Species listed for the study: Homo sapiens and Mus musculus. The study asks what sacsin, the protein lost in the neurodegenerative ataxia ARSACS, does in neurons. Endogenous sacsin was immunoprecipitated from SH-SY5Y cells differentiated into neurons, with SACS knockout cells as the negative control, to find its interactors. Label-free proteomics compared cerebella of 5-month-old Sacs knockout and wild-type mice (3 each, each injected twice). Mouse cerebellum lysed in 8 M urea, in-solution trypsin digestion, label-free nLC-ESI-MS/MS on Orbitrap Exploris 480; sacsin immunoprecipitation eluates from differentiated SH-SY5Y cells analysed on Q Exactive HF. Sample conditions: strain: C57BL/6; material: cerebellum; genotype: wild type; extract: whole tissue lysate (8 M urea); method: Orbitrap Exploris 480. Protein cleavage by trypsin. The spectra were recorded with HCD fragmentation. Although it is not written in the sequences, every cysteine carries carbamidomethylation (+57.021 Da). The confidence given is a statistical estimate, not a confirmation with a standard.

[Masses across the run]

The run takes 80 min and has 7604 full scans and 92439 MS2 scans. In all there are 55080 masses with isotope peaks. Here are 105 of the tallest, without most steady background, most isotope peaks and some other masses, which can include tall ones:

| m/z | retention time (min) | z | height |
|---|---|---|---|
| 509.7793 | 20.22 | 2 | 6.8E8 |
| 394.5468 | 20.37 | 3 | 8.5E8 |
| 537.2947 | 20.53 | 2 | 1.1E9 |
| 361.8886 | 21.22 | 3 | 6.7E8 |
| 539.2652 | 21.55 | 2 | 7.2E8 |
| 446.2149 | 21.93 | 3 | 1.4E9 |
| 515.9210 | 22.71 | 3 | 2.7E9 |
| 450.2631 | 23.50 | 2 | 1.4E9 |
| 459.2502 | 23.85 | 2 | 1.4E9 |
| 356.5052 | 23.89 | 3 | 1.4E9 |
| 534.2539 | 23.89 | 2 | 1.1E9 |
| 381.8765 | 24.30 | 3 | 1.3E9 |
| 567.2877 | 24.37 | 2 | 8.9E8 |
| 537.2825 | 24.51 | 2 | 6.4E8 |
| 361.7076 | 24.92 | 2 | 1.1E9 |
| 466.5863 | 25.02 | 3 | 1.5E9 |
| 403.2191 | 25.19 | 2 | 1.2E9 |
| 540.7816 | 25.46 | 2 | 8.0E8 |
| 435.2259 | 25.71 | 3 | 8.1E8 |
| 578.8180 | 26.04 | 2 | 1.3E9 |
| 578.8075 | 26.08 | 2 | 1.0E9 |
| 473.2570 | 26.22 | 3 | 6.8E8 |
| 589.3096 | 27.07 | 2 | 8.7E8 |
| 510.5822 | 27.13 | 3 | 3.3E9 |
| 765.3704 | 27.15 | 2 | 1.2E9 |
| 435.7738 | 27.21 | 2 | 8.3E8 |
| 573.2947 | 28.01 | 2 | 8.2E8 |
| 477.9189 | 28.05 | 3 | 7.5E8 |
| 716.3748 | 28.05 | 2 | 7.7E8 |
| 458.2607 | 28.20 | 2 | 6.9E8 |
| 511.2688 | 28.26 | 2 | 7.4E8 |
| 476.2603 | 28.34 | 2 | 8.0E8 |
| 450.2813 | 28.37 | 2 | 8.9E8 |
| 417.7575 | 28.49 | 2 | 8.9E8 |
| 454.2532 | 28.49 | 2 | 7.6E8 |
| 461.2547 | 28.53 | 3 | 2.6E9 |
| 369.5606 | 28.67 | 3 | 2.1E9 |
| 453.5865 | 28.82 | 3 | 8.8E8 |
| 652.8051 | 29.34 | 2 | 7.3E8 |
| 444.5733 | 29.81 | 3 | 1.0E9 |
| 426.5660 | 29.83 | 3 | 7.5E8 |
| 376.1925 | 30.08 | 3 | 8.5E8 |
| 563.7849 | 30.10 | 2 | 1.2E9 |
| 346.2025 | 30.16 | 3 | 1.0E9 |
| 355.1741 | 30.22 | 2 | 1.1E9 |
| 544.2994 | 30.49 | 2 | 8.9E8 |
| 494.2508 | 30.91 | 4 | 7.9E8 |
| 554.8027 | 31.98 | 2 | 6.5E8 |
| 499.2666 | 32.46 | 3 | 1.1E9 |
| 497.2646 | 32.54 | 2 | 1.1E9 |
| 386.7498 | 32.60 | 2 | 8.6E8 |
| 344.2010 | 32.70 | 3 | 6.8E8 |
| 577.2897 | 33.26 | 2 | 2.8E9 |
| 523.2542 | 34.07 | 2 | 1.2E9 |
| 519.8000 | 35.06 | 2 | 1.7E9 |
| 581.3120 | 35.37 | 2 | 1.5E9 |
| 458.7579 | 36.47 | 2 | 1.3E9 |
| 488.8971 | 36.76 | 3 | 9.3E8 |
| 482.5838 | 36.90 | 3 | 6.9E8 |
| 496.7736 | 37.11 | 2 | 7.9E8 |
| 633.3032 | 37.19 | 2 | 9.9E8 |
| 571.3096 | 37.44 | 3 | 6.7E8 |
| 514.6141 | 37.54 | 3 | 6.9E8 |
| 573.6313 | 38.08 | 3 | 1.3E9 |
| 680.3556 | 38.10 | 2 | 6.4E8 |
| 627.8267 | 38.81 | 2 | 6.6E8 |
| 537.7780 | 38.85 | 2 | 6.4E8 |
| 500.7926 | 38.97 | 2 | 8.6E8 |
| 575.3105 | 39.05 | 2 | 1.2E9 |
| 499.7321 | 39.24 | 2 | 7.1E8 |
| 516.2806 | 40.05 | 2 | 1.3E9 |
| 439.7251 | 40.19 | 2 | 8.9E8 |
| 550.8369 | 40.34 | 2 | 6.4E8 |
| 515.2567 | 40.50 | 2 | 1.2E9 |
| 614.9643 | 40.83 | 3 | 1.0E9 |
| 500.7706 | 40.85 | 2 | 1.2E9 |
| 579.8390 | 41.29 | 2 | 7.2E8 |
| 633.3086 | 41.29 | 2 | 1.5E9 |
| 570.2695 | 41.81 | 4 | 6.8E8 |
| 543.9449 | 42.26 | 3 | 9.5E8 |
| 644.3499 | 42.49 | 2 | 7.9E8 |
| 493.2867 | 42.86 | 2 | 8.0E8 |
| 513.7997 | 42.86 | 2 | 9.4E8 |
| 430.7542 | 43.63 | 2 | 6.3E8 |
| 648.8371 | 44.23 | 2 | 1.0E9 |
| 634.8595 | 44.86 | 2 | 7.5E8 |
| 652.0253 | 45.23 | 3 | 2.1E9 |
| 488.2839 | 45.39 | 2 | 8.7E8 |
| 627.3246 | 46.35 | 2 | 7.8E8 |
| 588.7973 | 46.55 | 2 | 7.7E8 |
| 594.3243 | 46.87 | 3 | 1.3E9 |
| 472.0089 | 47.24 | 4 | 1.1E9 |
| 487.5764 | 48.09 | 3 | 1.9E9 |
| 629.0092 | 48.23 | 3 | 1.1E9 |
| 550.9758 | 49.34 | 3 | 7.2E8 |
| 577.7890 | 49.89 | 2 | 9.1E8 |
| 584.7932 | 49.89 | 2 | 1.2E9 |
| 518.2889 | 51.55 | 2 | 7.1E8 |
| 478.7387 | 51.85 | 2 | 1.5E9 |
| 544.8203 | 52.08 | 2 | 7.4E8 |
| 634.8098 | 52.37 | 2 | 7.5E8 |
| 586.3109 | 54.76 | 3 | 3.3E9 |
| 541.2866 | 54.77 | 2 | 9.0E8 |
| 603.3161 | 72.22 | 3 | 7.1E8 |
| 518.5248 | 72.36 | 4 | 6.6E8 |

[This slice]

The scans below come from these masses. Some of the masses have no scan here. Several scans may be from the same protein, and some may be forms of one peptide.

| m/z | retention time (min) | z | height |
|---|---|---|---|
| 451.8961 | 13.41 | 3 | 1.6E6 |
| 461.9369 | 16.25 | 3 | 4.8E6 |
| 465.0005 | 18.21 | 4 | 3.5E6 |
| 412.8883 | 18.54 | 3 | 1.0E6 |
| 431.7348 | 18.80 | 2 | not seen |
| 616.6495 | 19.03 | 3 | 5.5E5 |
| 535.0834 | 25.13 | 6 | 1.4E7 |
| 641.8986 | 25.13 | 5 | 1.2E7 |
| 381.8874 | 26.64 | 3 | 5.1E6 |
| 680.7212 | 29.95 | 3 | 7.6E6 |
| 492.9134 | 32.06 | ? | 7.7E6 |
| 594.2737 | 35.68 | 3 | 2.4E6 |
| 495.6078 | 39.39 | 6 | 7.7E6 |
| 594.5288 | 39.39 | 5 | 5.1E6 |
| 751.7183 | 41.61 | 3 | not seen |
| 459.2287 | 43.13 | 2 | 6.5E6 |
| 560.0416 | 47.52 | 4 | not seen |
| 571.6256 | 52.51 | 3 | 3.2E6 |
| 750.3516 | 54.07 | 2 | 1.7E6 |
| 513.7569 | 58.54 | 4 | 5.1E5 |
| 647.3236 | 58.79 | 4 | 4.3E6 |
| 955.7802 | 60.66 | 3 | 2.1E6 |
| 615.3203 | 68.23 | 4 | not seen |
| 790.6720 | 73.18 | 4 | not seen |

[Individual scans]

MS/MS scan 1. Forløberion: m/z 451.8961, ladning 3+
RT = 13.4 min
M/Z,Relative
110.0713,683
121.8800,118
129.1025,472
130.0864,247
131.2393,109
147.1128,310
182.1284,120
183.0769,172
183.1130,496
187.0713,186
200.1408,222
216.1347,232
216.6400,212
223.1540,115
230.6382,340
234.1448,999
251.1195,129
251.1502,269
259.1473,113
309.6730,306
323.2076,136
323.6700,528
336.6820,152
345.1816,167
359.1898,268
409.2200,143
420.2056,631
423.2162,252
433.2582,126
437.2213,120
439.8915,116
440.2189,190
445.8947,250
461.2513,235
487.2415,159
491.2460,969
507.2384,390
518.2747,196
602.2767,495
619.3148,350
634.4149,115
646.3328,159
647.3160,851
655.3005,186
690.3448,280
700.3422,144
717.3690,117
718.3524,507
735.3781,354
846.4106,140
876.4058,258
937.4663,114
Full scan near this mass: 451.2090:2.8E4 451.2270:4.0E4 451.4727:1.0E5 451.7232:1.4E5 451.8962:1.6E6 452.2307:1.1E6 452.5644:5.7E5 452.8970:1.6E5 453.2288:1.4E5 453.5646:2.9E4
Plausible peptides:
1. QVLHGEAQAGESK, probability 0.99
Protein: Adenylyltransferase and sulfurtransferase MOCS3 (Mocs3, A2BDX3)
Peak assignments: y1+ 147.1128 | y2+ 234.1448 | y4+ 420.2056 | y5+ 491.2460 | y7+ 690.3448 | y9+ 876.4058 | y10++ 507.2384 | b7+ 735.3781 | y1-H2O+ 129.1025 | y1-NH3+ 130.0864 | y2-H2O+ 216.1347 | y6-NH3+ 602.2767 | b3-H2O+ 323.2076 | b4-NH3+ 461.2513 | b4-H2O++ 230.6382 | b5-NH3+ 518.2747 | b5-H2O++ 259.1473 | b6-H2O+ 646.3328 | b6-NH3+ 647.3160 | b6-H2O++ 323.6700 | b7-H2O+ 717.3690 | b7-NH3+ 718.3524 | b7-H2O++ 359.1898 | b8-NH3+ 846.4106 | b8-H2O++ 423.2162 | b10-H2O++ 487.2415 | a2+ 200.1408 | prec-H2O+++ 445.8947 | internal GE 187.0713 | internal LH-CO 223.1540 | internal LH 251.1502 | immonium H 110.0713

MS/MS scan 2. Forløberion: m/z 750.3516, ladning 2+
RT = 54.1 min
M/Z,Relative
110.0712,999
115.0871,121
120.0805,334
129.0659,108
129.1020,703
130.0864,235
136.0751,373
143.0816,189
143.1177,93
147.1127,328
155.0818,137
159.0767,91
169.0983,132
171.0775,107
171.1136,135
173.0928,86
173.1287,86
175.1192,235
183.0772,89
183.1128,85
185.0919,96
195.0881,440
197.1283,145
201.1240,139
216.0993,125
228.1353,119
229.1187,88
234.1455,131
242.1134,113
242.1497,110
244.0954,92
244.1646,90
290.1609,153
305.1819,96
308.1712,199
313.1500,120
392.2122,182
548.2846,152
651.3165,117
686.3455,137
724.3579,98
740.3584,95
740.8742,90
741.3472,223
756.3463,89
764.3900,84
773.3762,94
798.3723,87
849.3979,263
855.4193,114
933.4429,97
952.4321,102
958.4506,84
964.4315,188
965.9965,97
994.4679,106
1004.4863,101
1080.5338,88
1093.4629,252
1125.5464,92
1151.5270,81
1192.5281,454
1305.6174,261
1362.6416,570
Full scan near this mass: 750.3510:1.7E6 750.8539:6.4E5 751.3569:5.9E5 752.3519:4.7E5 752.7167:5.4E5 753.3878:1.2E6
Plausible peptides:
1. HGIVEDWDLMER, probability 0.99
Protein: Actin-related protein 3 (Actr3, Q99JY9) (or a close relative)
Peak assignments: y1+ 175.1192 | y4+ 548.2846 | y6+ 849.3979 | y7+ 964.4315 | y8+ 1093.4629 | y9+ 1192.5281 | y10+ 1305.6174 | y11+ 1362.6416 | b2+ 195.0881 | b3+ 308.1712 | b6+ 651.3165 | b8+ 952.4321 | b3-H2O+ 290.1609 | prec-H2O++ 741.3472 | internal GI-CO 143.1177 | internal GI 171.1136 | internal VE-CO 201.1240 | internal VE 229.1187 | immonium H 110.0712

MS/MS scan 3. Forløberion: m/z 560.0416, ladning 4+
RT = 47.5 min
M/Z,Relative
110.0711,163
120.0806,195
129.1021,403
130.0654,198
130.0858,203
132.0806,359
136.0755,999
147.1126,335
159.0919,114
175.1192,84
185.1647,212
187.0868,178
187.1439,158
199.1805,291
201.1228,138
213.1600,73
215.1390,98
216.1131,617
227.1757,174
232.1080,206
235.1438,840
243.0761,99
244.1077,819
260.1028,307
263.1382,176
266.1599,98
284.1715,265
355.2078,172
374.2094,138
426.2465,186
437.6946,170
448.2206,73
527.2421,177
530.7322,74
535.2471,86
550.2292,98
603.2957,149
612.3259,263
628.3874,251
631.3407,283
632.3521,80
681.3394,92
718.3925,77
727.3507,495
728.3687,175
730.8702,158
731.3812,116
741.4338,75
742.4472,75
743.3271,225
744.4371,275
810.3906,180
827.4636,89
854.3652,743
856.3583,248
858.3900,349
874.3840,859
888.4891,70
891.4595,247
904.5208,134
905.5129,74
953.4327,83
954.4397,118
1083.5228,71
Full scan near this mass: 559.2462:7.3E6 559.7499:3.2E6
Plausible peptides:
1. LAARQEDAPMIEPLVPEETK, probability 0.60
2. none of these, probability 0.40
Protein: Band 4.1-like protein 3 (Epb41l3, Q9WV92), if the peptide is right
Peak assignments: y1+ 147.1126 | y5+ 603.2957 | b10+ 1083.5228 | y1-H2O+ 129.1021 | y1-NH3+ 130.0858 | y13-H2O++ 718.3925

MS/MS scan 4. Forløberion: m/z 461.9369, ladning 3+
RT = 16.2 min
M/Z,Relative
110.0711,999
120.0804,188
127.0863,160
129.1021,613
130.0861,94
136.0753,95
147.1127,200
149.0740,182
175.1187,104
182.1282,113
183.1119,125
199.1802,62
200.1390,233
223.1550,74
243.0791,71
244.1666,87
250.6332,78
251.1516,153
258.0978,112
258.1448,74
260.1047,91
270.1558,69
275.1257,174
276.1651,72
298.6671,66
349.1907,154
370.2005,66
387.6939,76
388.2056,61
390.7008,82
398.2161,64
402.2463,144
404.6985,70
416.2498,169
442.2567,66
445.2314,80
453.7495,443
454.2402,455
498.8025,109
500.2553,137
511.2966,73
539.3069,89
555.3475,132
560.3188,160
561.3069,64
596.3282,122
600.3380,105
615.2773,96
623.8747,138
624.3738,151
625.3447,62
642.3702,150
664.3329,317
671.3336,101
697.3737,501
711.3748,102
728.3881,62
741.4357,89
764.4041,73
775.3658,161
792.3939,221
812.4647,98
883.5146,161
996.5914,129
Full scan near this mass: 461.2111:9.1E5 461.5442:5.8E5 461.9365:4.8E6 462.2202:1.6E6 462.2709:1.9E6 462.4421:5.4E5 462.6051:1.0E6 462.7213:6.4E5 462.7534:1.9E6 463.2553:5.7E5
Plausible peptides:
1. HHLLAAVNRQPK, probability 0.99
Protein: Tetratricopeptide repeat protein 9C (Ttc9c, Q810A3)
Peak assignments: y1+ 147.1127 | y2+ 244.1666 | y5+ 642.3702 | y6+ 741.4357 | y7+ 812.4647 | y8+ 883.5146 | y8++ 442.2567 | y9+ 996.5914 | y9++ 498.8025 | y10++ 555.3475 | y11++ 623.8747 | y11+++ 416.2498 | b2+ 275.1257 | b3+ 388.2056 | b4++ 251.1516 | y1-H2O+ 129.1021 | y1-NH3+ 130.0861 | y4-NH3+ 511.2966 | b3-H2O+ 370.2005 | immonium H 110.0711 | y11++ isotope 624.3738

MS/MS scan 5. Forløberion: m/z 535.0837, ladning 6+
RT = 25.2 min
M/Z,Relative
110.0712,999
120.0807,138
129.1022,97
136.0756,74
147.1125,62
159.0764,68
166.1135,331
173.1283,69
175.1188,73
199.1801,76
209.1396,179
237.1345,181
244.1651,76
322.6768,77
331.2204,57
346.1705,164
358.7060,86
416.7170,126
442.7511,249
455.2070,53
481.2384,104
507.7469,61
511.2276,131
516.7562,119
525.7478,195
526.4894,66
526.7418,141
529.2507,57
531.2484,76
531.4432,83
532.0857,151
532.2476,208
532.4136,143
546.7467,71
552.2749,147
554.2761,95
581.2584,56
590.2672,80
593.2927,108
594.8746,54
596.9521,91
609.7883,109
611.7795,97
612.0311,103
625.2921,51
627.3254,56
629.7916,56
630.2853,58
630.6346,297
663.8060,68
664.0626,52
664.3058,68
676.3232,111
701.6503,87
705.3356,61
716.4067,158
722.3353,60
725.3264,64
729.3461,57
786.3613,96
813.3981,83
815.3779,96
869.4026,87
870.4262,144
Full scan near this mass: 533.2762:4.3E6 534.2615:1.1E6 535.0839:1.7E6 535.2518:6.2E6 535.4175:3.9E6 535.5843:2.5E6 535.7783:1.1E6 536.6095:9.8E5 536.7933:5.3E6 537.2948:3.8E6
Plausible peptides:
1. HVMSVHASGDASHTARDEVDAAESTPTDRR, probability 0.99
Protein: Band 4.1-like protein 3 (Epb41l3, Q9WV92)
Peak assignments: y1+ 175.1188 | y2+ 331.2204 | y2++ 166.1135 | y5++ 322.6768 | y7++ 416.7170 | y8++ 481.2384 | y9++ 516.7562 | y10++ 552.2749 | y11++ 609.7883 | y16+++ 596.9521 | y17+++ 630.6346 | y18+++ 676.3232 | y19+++ 705.3356 | y22+++ 786.3613 | y23+++ 815.3779 | b2+ 237.1345 | b4+ 455.2070 | b5+ 554.2761 | b6++ 346.1705 | b10++ 511.2276 | b11++ 546.7467 | b12++ 590.2672 | b18+++ 630.2853 | b20+++ 701.6503 | b21+++ 725.3264 | y5-NH3+ 627.3254 | y9-H2O++ 507.7469 | b12-H2O++ 581.2584 | a2+ 209.1396 | prec-H2O^6 532.0857 | prec-NH3^6 532.2476 | internal AS 159.0764 | immonium H 110.0712 | prec-NH3^6 isotope 532.4136

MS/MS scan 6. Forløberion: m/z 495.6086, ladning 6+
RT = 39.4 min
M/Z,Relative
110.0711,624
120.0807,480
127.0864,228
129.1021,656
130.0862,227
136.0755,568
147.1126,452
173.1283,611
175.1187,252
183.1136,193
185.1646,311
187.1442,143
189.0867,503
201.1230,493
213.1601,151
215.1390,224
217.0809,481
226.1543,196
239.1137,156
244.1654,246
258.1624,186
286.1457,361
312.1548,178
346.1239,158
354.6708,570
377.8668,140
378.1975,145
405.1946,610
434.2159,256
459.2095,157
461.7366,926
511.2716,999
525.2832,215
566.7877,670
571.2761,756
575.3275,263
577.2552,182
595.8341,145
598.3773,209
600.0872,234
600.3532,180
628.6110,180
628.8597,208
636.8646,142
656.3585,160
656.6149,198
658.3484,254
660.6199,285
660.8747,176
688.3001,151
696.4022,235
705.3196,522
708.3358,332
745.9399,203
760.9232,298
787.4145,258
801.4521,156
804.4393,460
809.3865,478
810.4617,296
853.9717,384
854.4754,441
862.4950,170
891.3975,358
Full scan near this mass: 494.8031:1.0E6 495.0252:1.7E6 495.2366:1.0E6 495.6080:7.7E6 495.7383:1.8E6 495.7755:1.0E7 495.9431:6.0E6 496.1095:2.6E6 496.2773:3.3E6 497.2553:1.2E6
Plausible peptides:
1. LSEELSGGRLKPKPIDVQVITHHMQR, probability 0.90
Protein: Actin-related protein 3 (Actr3, Q99JY9)
Peak assignments: y1+ 175.1187 | y3+ 434.2159 | y4+ 571.2761 | y5+ 708.3358 | y5++ 354.6708 | y6+ 809.3865 | y6++ 405.1946 | y7++ 461.7366 | y8++ 511.2716 | y13++ 787.4145 | y13+++ 525.2832 | b2+ 201.1230 | b4+ 459.2095 | y9-NH3++ 566.7877 | b2-H2O+ 183.1136 | b3-H2O+ 312.1548 | a2+ 173.1283 | internal VI-CO 185.1646 | internal IT-CO 187.1442 | internal SE-CO 189.0867 | internal VI 213.1601 | internal IT 215.1390 | internal SE 217.0809 | internal KP 226.1543 | internal TH 239.1137 | internal SEE 346.1239 | immonium H 110.0711

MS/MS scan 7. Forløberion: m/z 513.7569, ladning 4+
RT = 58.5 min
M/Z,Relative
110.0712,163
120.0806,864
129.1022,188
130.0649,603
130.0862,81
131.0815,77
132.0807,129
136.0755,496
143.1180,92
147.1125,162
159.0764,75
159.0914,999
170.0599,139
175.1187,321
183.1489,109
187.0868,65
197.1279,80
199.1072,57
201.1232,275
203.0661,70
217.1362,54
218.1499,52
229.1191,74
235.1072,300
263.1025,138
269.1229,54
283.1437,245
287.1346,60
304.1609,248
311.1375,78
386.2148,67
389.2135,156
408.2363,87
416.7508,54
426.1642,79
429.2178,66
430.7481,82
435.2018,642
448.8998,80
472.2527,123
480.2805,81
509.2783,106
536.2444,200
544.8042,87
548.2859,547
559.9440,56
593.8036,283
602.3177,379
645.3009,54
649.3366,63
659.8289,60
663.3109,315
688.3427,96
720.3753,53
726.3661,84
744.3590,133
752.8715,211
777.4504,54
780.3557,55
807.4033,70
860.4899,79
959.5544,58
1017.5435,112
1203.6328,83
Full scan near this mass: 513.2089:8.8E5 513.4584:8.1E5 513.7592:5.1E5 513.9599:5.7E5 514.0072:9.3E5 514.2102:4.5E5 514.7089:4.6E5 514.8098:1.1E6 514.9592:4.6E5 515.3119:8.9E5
Relative to scan 2, the neutral mass is about 552.31 Da heavier. Recurring here: scan 2's y1+ and y4+. Shifted by that mass: that scan's b3+ to 860.4899 (b7+ here), b6+ to 1203.6328 (b10+ here).
Plausible peptides:
1. WPIRHGIVEDWDLMER, probability 0.99
Protein: Actin-related protein 3 (Actr3, Q99JY9) (or a close relative)
Peak assignments: y1+ 175.1187 | y2+ 304.1609 | y3+ 435.2018 | y4+ 548.2859 | y5+ 663.3109 | b7+ 860.4899 | b7++ 430.7481 | b8+ 959.5544 | b8++ 480.2805 | b9++ 544.8042 | b10+ 1203.6328 | b10++ 602.3177 | b12++ 752.8715 | y2-NH3+ 287.1346 | y5-H2O+ 645.3009 | b10-NH3++ 593.8036 | b12-NH3++ 744.3590 | internal VE-CO 201.1232 | internal VE 229.1191 | immonium H 110.0712 | immonium W 159.0914

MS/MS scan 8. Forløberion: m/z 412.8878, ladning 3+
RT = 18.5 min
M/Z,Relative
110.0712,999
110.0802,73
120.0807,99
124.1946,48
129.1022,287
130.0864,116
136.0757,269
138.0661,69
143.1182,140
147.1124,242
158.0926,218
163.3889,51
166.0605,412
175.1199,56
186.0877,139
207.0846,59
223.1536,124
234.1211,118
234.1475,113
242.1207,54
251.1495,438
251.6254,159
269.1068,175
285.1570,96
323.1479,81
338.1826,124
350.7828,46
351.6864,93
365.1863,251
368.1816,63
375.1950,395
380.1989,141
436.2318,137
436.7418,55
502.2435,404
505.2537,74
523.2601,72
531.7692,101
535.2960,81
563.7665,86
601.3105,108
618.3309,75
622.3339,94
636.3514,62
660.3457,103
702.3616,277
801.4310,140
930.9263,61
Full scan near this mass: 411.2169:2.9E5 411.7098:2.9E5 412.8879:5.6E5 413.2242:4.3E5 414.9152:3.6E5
Plausible peptides:
1. IHNAVTVHMSK, probability 0.99
Protein: Protein PALS1 (Pals1, Q9JLB2)
Peak assignments: y1+ 147.1124 | y2+ 234.1475 | y4+ 502.2435 | y4++ 251.6254 | y5+ 601.3105 | y6+ 702.3616 | y6++ 351.6864 | y7+ 801.4310 | y10+++ 375.1950 | b2+ 251.1495 | b3+ 365.1863 | b4+ 436.2318 | b5+ 535.2960 | b6+ 636.3514 | b8++ 436.7418 | y1-H2O+ 129.1022 | y1-NH3+ 130.0864 | b6-H2O+ 618.3309 | a2+ 223.1536 | internal NA-CO 158.0926 | internal NA 186.0877 | internal HM 269.1068 | internal NAV 285.1570 | internal HNA 323.1479 | internal TVH 338.1826 | immonium H 110.0712

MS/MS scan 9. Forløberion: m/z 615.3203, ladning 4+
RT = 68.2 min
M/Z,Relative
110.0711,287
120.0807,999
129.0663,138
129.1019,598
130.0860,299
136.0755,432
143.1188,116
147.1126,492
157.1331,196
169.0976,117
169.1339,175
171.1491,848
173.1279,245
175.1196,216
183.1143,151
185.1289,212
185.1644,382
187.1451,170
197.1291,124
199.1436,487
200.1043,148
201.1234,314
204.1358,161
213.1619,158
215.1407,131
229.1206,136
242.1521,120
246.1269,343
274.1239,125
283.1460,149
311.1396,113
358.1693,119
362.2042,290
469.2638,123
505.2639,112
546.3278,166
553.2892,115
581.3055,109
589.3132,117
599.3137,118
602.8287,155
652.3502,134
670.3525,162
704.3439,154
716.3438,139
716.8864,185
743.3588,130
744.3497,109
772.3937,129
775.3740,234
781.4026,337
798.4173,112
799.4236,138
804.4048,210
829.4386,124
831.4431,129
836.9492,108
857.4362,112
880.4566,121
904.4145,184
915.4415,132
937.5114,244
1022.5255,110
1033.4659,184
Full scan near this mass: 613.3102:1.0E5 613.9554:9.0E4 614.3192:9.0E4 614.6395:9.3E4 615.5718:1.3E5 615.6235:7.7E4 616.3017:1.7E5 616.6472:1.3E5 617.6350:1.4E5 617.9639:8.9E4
Plausible peptides:
1. LQQTQAQVEEVVDIM[Oxidation]RVNVDK, probability 0.99
Protein: Vesicle-associated membrane protein 1 (Vamp1, Q62442)
Peak assignments: y1+ 147.1126 | y9++ 553.2892 | y10++ 602.8287 | y11++ 652.3502 | y12++ 716.8864 | y13++ 781.4026 | b2+ 242.1521 | b5+ 599.3137 | b6+ 670.3525 | b7+ 798.4173 | y1-H2O+ 129.1019 | y1-NH3+ 130.0860 | y4-H2O++ 229.1206 | y13-H2O++ 772.3937 | b5-H2O+ 581.3055 | b8-NH3+ 880.4566

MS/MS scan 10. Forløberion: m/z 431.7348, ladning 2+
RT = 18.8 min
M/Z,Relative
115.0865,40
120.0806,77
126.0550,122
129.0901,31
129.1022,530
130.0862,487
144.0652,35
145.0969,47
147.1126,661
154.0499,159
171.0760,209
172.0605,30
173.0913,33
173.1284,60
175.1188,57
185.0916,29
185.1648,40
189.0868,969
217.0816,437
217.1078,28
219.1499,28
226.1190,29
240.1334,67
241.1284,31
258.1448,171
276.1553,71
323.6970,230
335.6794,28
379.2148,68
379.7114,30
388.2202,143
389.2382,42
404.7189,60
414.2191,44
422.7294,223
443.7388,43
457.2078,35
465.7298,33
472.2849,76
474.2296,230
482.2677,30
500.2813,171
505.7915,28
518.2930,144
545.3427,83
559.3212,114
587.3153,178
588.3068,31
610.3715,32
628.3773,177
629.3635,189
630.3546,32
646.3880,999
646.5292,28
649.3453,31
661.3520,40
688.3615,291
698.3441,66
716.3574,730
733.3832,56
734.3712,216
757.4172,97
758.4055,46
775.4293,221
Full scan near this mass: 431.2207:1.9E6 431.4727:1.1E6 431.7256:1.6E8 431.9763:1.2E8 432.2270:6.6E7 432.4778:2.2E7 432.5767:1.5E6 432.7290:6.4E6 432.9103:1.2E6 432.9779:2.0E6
Plausible peptides:
1. SETRIEK, probability 0.99
Protein: Band 4.1-like protein 3 (Epb41l3, Q9WV92) (or a close relative)
Peak assignments: y1+ 147.1126 | y2+ 276.1553 | y3+ 389.2382 | y4+ 545.3427 | y5+ 646.3880 | y5++ 323.6970 | y6+ 775.4293 | y6++ 388.2202 | b2+ 217.0816 | b4+ 474.2296 | b5+ 587.3153 | b6+ 716.3574 | y1-H2O+ 129.1022 | y1-NH3+ 130.0862 | y2-H2O+ 258.1448 | y5-H2O+ 628.3773 | y5-NH3+ 629.3635 | y6-H2O+ 757.4172 | y6-NH3+ 758.4055 | y6-H2O++ 379.2148 | b4-NH3+ 457.2078 | b6-H2O+ 698.3441 | a2+ 189.0868 | a5+ 559.3212 | a6+ 688.3615 | prec-H2O++ 422.7294 | internal ETRI 500.2813

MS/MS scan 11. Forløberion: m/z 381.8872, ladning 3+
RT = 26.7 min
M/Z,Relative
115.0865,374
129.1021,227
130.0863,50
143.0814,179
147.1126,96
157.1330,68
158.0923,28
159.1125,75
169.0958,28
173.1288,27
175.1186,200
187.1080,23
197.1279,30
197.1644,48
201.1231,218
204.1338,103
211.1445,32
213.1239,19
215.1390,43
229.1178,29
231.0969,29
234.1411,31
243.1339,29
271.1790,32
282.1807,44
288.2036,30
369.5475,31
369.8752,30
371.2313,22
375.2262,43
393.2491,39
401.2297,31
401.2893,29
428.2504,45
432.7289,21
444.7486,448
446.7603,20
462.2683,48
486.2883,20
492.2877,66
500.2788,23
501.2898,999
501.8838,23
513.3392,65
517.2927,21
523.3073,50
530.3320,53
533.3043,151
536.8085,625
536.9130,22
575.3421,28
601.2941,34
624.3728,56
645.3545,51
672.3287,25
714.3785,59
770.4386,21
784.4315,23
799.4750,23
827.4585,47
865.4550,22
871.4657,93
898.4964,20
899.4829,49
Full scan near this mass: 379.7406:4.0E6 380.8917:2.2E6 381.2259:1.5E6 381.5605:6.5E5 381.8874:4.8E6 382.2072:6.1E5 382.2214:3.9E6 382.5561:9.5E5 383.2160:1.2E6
Plausible peptides:
1. AALSRDEILR, probability 0.99
Protein: Adenylyltransferase and sulfurtransferase MOCS3 (Mocs3, A2BDX3)
Peak assignments: y1+ 175.1186 | y2+ 288.2036 | y3+ 401.2893 | y4+ 530.3320 | y5+ 645.3545 | y6++ 401.2297 | y7++ 444.7486 | y8++ 501.2898 | y9++ 536.8085 | b2+ 143.0814 | y1-NH3+ 158.0923 | y2-NH3+ 271.1790 | y6-NH3+ 784.4315 | y7-NH3+ 871.4657 | y8-H2O++ 492.2877 | a2+ 115.0865 | internal LS-CO 173.1288 | internal LS 201.1231 | internal EI-CO 215.1390 | internal EI 243.1339

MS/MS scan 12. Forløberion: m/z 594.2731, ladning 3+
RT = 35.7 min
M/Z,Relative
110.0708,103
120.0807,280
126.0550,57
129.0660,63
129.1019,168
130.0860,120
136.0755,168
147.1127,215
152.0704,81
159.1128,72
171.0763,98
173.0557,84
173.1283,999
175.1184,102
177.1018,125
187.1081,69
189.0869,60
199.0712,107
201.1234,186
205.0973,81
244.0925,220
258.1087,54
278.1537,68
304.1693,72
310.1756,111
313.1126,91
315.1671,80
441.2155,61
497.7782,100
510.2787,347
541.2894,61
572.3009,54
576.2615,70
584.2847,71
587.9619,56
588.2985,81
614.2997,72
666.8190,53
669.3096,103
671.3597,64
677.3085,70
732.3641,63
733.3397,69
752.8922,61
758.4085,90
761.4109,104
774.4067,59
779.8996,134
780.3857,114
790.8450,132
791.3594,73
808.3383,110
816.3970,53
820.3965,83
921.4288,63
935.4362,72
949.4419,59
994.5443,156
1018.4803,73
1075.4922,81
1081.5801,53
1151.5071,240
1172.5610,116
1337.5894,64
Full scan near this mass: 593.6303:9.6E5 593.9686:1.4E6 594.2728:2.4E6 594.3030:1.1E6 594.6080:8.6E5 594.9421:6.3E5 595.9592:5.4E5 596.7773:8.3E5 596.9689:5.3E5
Plausible peptides:
1. SLDGASVSEN[Deamidated]HEIYMK, probability 0.98
Protein: Band 4.1-like protein 3 (Epb41l3, Q9WV92)
Peak assignments: y1+ 147.1127 | y2+ 278.1537 | y3+ 441.2155 | y6+ 820.3965 | y7+ 935.4362 | y9+ 1151.5071 | y9++ 576.2615 | y11+ 1337.5894 | y11++ 669.3096 | y13++ 733.3397 | y14++ 790.8450 | b2+ 201.1234 | y1-H2O+ 129.1019 | y1-NH3+ 130.0860 | a2+ 173.1283 | internal DGA 244.0925 | internal GASV 315.1671 | immonium H 110.0708 | immonium Y 136.0755

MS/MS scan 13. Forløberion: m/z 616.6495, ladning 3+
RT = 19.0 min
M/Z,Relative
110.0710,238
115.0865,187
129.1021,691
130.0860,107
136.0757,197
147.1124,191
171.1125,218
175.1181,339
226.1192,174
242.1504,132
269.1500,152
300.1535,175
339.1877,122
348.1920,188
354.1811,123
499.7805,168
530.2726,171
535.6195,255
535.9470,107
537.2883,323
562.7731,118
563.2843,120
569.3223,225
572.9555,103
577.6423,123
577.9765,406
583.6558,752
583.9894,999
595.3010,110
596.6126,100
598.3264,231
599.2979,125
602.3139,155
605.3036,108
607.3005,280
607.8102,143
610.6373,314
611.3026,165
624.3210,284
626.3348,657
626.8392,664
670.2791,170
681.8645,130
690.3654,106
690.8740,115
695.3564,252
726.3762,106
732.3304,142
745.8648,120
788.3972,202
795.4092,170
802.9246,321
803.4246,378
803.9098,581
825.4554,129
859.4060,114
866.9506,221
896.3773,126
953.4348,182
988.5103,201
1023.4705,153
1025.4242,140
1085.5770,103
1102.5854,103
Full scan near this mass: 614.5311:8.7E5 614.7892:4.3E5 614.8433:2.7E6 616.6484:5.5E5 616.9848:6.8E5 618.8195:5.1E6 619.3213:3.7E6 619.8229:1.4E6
Plausible peptides:
1. RLQEAQVYKEEGNQR, probability 0.90
Protein: Tetratricopeptide repeat protein 9C (Ttc9c, Q810A3)
Peak assignments: y1+ 175.1181 | y6+ 732.3304 | y8+ 1023.4705 | b5+ 598.3264 | b6+ 726.3762 | b7+ 825.4554 | b8+ 988.5103 | prec-H2O+++ 610.6373 | immonium Y 136.0757

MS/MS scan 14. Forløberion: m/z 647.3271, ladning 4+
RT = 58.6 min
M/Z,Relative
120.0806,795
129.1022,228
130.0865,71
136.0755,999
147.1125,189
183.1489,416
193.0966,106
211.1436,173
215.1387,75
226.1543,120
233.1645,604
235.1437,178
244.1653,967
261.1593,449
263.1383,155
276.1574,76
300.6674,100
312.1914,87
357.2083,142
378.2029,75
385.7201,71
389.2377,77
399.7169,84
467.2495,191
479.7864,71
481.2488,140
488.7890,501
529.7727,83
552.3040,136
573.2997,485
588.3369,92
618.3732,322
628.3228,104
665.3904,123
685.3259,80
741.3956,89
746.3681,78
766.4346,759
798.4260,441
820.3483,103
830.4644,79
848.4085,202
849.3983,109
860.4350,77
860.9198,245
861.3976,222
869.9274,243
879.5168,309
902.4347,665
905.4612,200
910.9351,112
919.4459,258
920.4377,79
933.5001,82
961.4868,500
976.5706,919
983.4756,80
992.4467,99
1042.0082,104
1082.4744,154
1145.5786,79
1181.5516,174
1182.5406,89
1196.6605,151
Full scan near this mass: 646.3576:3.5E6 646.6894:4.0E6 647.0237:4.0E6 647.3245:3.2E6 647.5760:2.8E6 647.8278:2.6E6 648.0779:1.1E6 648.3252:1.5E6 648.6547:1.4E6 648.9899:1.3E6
Plausible peptides:
1. FLVYVANFDEKDPRTFEGVDPK, probability 0.60
2. none of these, probability 0.40
Protein: Rab GDP dissociation inhibitor beta (Gdi2, Q61598), if the peptide is right
Peak assignments: y1+ 147.1125 | y2+ 244.1653 | y10++ 573.2997 | b2+ 261.1593 | y1-H2O+ 129.1022 | y1-NH3+ 130.0865 | y2-H2O+ 226.1543 | b10-NH3+ 1181.5516 | a2+ 233.1645 | immonium F 120.0806 | immonium Y 136.0755

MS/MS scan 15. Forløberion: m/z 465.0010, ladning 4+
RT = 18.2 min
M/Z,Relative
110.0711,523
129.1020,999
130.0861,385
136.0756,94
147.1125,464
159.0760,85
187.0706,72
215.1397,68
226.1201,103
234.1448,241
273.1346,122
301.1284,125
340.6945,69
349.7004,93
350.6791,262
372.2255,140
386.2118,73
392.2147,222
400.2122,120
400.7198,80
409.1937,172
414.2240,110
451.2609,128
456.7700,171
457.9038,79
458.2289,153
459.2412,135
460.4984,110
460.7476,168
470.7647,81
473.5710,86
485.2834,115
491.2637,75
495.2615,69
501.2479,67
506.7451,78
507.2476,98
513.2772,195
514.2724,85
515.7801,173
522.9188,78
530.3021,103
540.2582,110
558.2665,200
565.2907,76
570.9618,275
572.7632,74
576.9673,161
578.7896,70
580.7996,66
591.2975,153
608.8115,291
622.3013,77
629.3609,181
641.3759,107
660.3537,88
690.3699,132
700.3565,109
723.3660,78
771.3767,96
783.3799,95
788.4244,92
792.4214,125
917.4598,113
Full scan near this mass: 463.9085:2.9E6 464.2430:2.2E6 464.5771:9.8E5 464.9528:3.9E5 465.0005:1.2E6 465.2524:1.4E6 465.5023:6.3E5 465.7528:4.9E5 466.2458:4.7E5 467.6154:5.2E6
Plausible peptides:
1. LNPNFLQLST[Dehydrated]GSVDKNK, probability 0.20
2. LNPNFLQLS[Dehydrated]TGSVDKNK, probability 0.10
3. none of these, probability 0.70
Protein: CCR4-NOT transcription complex subunit 4 (Cnot4, Q8BT14), if the peptide is right
Peak assignments (best match): y1+ 147.1125 | y6+ 690.3699 | y9+ 917.4598 | y9++ 459.2412 | y10++ 515.7801 | y1-H2O+ 129.1020 | y1-NH3+ 130.0861 | y3-NH3+ 372.2255 | prec-H2O++++ 460.4984 | prec-NH3++++ 460.7476

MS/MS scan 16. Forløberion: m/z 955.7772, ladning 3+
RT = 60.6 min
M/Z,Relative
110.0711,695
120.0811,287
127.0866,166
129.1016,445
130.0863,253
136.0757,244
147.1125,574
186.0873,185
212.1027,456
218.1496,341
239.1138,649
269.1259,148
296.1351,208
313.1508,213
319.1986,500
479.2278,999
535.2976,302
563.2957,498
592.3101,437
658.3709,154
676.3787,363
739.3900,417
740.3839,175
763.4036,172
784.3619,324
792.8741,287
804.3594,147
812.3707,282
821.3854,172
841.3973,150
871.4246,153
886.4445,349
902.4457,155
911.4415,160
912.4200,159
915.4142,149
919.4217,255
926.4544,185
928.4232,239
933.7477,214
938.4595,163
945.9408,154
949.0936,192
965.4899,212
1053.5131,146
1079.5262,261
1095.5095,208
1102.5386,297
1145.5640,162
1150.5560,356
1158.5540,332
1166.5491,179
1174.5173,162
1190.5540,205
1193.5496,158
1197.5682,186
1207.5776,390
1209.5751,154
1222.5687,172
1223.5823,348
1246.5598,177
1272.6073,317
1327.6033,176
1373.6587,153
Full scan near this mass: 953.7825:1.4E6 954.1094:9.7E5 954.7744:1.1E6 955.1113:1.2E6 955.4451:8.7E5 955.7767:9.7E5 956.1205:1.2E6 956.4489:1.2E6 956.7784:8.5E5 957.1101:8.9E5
Plausible peptides: unassigned

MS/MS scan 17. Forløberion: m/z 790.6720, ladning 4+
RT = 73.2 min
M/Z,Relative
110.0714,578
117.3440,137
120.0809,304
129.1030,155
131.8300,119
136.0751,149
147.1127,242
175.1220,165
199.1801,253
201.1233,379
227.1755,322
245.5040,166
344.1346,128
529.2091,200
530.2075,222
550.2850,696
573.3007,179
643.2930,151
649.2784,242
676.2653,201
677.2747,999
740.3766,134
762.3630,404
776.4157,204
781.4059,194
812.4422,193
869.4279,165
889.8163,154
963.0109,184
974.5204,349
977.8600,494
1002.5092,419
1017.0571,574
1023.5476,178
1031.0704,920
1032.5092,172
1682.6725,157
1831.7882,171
Plausible peptides:
1. DITYFIQQLLRDREVGIPPEQSLETAK, probability 0.90
Protein: Actin-related protein 3 (Actr3, Q99JY9)
Peak assignments: y1+ 147.1127 | y7+ 776.4157 | y9+ 1002.5092 | y10++ 550.2850 | y17++ 963.0109 | y23+++ 889.8163 | y25+++ 977.8600 | b16++ 974.5204 | b17++ 1031.0704 | y1-H2O+ 129.1030 | a2+ 201.1233 | internal LL-CO 199.1801 | internal LL 227.1755 | immonium F 120.0809 | immonium Y 136.0751

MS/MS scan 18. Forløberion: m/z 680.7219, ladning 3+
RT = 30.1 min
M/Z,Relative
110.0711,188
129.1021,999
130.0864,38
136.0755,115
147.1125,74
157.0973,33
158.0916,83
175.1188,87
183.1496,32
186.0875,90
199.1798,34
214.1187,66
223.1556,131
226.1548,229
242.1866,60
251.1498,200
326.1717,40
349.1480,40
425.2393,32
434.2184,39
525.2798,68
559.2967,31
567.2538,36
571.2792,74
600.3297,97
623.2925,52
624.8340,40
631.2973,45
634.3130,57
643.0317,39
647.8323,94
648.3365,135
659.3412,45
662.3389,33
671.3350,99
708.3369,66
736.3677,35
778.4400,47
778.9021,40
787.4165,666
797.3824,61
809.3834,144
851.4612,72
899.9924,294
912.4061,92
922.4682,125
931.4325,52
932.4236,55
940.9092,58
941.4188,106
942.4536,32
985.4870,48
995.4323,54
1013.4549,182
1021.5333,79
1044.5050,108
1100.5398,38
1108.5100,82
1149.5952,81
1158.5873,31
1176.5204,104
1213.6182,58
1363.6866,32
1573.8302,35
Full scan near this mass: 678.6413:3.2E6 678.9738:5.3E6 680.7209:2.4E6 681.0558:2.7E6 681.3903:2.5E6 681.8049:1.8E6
Relative to scan 6, the neutral mass is about 928.46 Da lighter. Recurring here: scan 6's y1+, y3+, y4+, y5+, y6+ and y13++.
Plausible peptides:
1. LKPKPIDVQVITHHMQR, probability 0.99
Protein: Actin-related protein 3 (Actr3, Q99JY9)
Peak assignments: y1+ 175.1188 | y3+ 434.2184 | y4+ 571.2792 | y5+ 708.3369 | y6+ 809.3834 | y7+ 922.4682 | y8+ 1021.5333 | y9+ 1149.5952 | y10++ 624.8340 | y11+ 1363.6866 | y13+ 1573.8302 | y13++ 787.4165 | y14++ 851.4612 | y15++ 899.9924 | y15+++ 600.3297 | y16+++ 643.0317 | b2+ 242.1866 | y1-NH3+ 158.0916 | y13-NH3++ 778.9021 | internal PID 326.1717 | internal PIDV 425.2393 | immonium H 110.0711

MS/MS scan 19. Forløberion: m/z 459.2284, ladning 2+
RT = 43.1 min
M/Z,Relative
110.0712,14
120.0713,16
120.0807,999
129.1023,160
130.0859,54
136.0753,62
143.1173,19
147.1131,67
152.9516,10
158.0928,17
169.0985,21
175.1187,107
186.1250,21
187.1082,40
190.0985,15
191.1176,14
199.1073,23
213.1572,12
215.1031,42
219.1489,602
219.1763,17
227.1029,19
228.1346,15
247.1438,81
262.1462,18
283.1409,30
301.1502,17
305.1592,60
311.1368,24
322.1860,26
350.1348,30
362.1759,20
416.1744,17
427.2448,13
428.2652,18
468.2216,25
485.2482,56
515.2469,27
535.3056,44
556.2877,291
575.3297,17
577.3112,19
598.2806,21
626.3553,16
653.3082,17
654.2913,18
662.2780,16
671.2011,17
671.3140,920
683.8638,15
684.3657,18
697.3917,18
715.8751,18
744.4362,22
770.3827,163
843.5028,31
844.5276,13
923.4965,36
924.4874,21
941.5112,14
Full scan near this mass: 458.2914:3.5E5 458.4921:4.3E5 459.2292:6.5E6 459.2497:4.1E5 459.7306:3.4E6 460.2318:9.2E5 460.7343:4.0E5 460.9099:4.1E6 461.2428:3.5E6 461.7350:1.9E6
Plausible peptides:
1. FVDAYFR, probability 0.99
Protein: Acetyl-coenzyme A synthetase 2-like, mitochondrial (Acss1, Q99NB1)
Peak assignments: y1+ 175.1187 | y2+ 322.1860 | y3+ 485.2482 | y4+ 556.2877 | y5+ 671.3140 | y6+ 770.3827 | b2+ 247.1438 | y1-NH3+ 158.0928 | y2-NH3+ 305.1592 | y3-NH3+ 468.2216 | y5-H2O+ 653.3082 | y5-NH3+ 654.2913 | a2+ 219.1489 | internal VD-CO 187.1082 | internal VD 215.1031 | internal YF 311.1368 | internal DAY 350.1348 | immonium F 120.0807 | immonium Y 136.0753

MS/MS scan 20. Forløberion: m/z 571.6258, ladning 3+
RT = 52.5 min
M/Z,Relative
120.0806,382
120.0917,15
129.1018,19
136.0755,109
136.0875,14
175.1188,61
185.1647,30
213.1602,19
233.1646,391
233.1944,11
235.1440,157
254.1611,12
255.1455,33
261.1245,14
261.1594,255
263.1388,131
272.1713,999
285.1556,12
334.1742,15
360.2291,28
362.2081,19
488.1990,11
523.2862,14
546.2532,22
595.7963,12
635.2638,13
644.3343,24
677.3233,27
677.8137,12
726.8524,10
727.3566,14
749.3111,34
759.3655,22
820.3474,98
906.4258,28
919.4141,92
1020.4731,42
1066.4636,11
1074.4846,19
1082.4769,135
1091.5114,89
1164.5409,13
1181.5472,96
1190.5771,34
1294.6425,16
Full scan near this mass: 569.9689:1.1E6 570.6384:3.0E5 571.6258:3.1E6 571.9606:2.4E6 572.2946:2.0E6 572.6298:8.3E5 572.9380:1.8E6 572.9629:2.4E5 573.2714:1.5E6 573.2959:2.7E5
Plausible peptides:
1. FLVYVANFDEKDPR, probability 0.99
Protein: Rab GDP dissociation inhibitor beta (Gdi2, Q61598)
Peak assignments: y1+ 175.1188 | y2+ 272.1713 | y5+ 644.3343 | y6+ 759.3655 | y7+ 906.4258 | y8+ 1020.4731 | y9+ 1091.5114 | y9++ 546.2532 | y10+ 1190.5771 | y10++ 595.7963 | y11++ 677.3233 | y12++ 726.8524 | b2+ 261.1594 | b3+ 360.2291 | b4+ 523.2862 | y2-H2O+ 254.1611 | y2-NH3+ 255.1455 | y9-NH3+ 1074.4846 | b10-NH3+ 1181.5472 | a2+ 233.1646 | internal LV-CO 185.1647 | internal LV 213.1602 | internal VY-CO 235.1440 | internal VY 263.1388 | internal VAN 285.1556 | internal YVA 334.1742 | internal VYV 362.2081 | internal DEKD 488.1990 | immonium F 120.0806 | immonium Y 136.0755 | y12++ isotope 727.3566

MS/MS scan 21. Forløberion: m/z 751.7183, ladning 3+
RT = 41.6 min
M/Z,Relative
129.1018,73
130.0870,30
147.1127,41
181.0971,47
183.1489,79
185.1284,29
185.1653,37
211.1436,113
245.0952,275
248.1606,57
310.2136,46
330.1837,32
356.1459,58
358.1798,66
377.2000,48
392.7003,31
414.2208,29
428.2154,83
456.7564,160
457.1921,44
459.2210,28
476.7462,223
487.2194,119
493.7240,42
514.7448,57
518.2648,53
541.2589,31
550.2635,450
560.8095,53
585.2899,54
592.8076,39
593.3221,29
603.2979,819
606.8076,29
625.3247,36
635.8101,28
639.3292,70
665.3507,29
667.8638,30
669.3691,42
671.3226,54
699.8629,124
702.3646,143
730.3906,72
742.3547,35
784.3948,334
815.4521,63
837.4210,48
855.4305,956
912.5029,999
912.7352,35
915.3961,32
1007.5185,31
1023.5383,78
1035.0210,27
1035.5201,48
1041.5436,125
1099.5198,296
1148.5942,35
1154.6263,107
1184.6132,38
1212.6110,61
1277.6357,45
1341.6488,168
Plausible peptides:
1. LAARQEDAPM[Oxidation]IEPLVPEETK, probability 0.99
Protein: Band 4.1-like protein 3 (Epb41l3, Q9WV92)
Peak assignments: y1+ 147.1127 | y2+ 248.1606 | y3+ 377.2000 | y5+ 603.2979 | y6+ 702.3646 | y7+ 815.4521 | y8+ 912.5029 | y8++ 456.7564 | y9+ 1041.5436 | y10+ 1154.6263 | y12++ 699.8629 | y18++ 1035.0210 | b2+ 185.1284 | b6+ 669.3691 | b7+ 784.3948 | b7++ 392.7003 | b8+ 855.4305 | b8++ 428.2154 | b9++ 476.7462 | b10+ 1099.5198 | b10++ 550.2635 | b11+ 1212.6110 | b11++ 606.8076 | b12+ 1341.6488 | b12++ 671.3226 | y1-H2O+ 129.1018 | y1-NH3+ 130.0870 | y5-H2O+ 585.2899 | y9-H2O+ 1023.5383 | y12-CH4SO++ 667.8638 | b8-H2O+ 837.4210 | b10-CH4SO+ 1035.5201 | b10-H2O++ 541.2589 | a11+ 1184.6132 | prec-CH4SO+++ 730.3906 | internal PL-CO 183.1489 | internal PL 211.1436 | internal PM[Oxidation] 245.0952 | internal PLV 310.2136 | internal PEE 356.1459 | internal PM[Oxidation]I 358.1798 | internal PEET 457.1921 | internal PM[Oxidation]IE 487.2194 | internal PLVPEE 665.3507

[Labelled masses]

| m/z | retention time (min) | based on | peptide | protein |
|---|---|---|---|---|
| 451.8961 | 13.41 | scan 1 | QVLHGEAQAGESK | Mocs3 |
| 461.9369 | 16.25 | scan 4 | HHLLAAVNRQPK | Ttc9c |
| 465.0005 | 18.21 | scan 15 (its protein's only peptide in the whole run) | LNPNFLQLST[Dehydrated]GSVDKNK (only a guess) | Cnot4, if the peptide is right (rests on one peptide) |
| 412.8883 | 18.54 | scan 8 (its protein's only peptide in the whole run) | IHNAVTVHMSK | Pals1 (rests on one peptide) |
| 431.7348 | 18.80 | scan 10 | SETRIEK | Epb41l3 (or a close relative) |
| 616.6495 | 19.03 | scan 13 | RLQEAQVYKEEGNQR | Ttc9c |
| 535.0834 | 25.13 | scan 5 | HVMSVHASGDASHTARDEVDAAESTPTDRR | Epb41l3 |
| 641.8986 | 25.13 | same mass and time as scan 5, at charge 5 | HVMSVHASGDASHTARDEVDAAESTPTDRR | Epb41l3 |
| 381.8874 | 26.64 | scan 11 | AALSRDEILR | Mocs3 |
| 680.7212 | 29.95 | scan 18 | LKPKPIDVQVITHHMQR | Actr3 |
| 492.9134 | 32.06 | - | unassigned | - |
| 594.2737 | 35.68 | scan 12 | SLDGASVSEN[Deamidated]HEIYMK | Epb41l3 |
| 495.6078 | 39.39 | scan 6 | LSEELSGGRLKPKPIDVQVITHHMQR | Actr3 |
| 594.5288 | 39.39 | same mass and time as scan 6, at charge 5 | LSEELSGGRLKPKPIDVQVITHHMQR | Actr3 |
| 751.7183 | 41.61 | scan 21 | LAARQEDAPM[Oxidation]IEPLVPEETK | Epb41l3 |
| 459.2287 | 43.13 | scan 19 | FVDAYFR | Acss1 |
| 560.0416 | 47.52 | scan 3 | LAARQEDAPMIEPLVPEETK (uncertain) | Epb41l3, if the peptide is right |
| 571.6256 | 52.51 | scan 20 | FLVYVANFDEKDPR | Gdi2 |
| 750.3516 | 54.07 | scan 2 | HGIVEDWDLMER | Actr3 (or a close relative) |
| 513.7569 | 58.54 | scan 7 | WPIRHGIVEDWDLMER | Actr3 (or a close relative) |
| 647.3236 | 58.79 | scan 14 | FLVYVANFDEKDPRTFEGVDPK (uncertain) | Gdi2, if the peptide is right |
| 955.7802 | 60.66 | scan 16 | unassigned | - |
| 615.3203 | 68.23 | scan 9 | LQQTQAQVEEVVDIM[Oxidation]RVNVDK | Vamp1 |
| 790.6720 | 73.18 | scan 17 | DITYFIQQLLRDREVGIPPEQSLETAK | Actr3 |

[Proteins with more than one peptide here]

- Scans 1 and 11: 2 peptides of Adenylyltransferase and sulfurtransferase MOCS3 (Mocs3, A2BDX3). These scans cover residues 53-62 and 125-137 of its 460 residues.
- Scans 2, 6, 7, 17 and 18: 5 peptides of Actin-related protein 3 (Actr3, Q99JY9). These scans cover residues 76-91, 199-225 and 349-374 of its 418 residues. 2 of the peptides could also come from a close relative.
- Scans 4 and 13: 2 peptides of Tetratricopeptide repeat protein 9C (Ttc9c, Q810A3). These scans cover residues 4-18 and 129-140 of its 171 residues.
- Scans 5, 10, 12 and 21: 4 peptides of Band 4.1-like protein 3 (Epb41l3, Q9WV92). These scans cover residues 451-466, 605-624, 701-730 and 873-879 of its 929 residues. 1 of the peptides could also come from a close relative. Scan 3 may belong here too.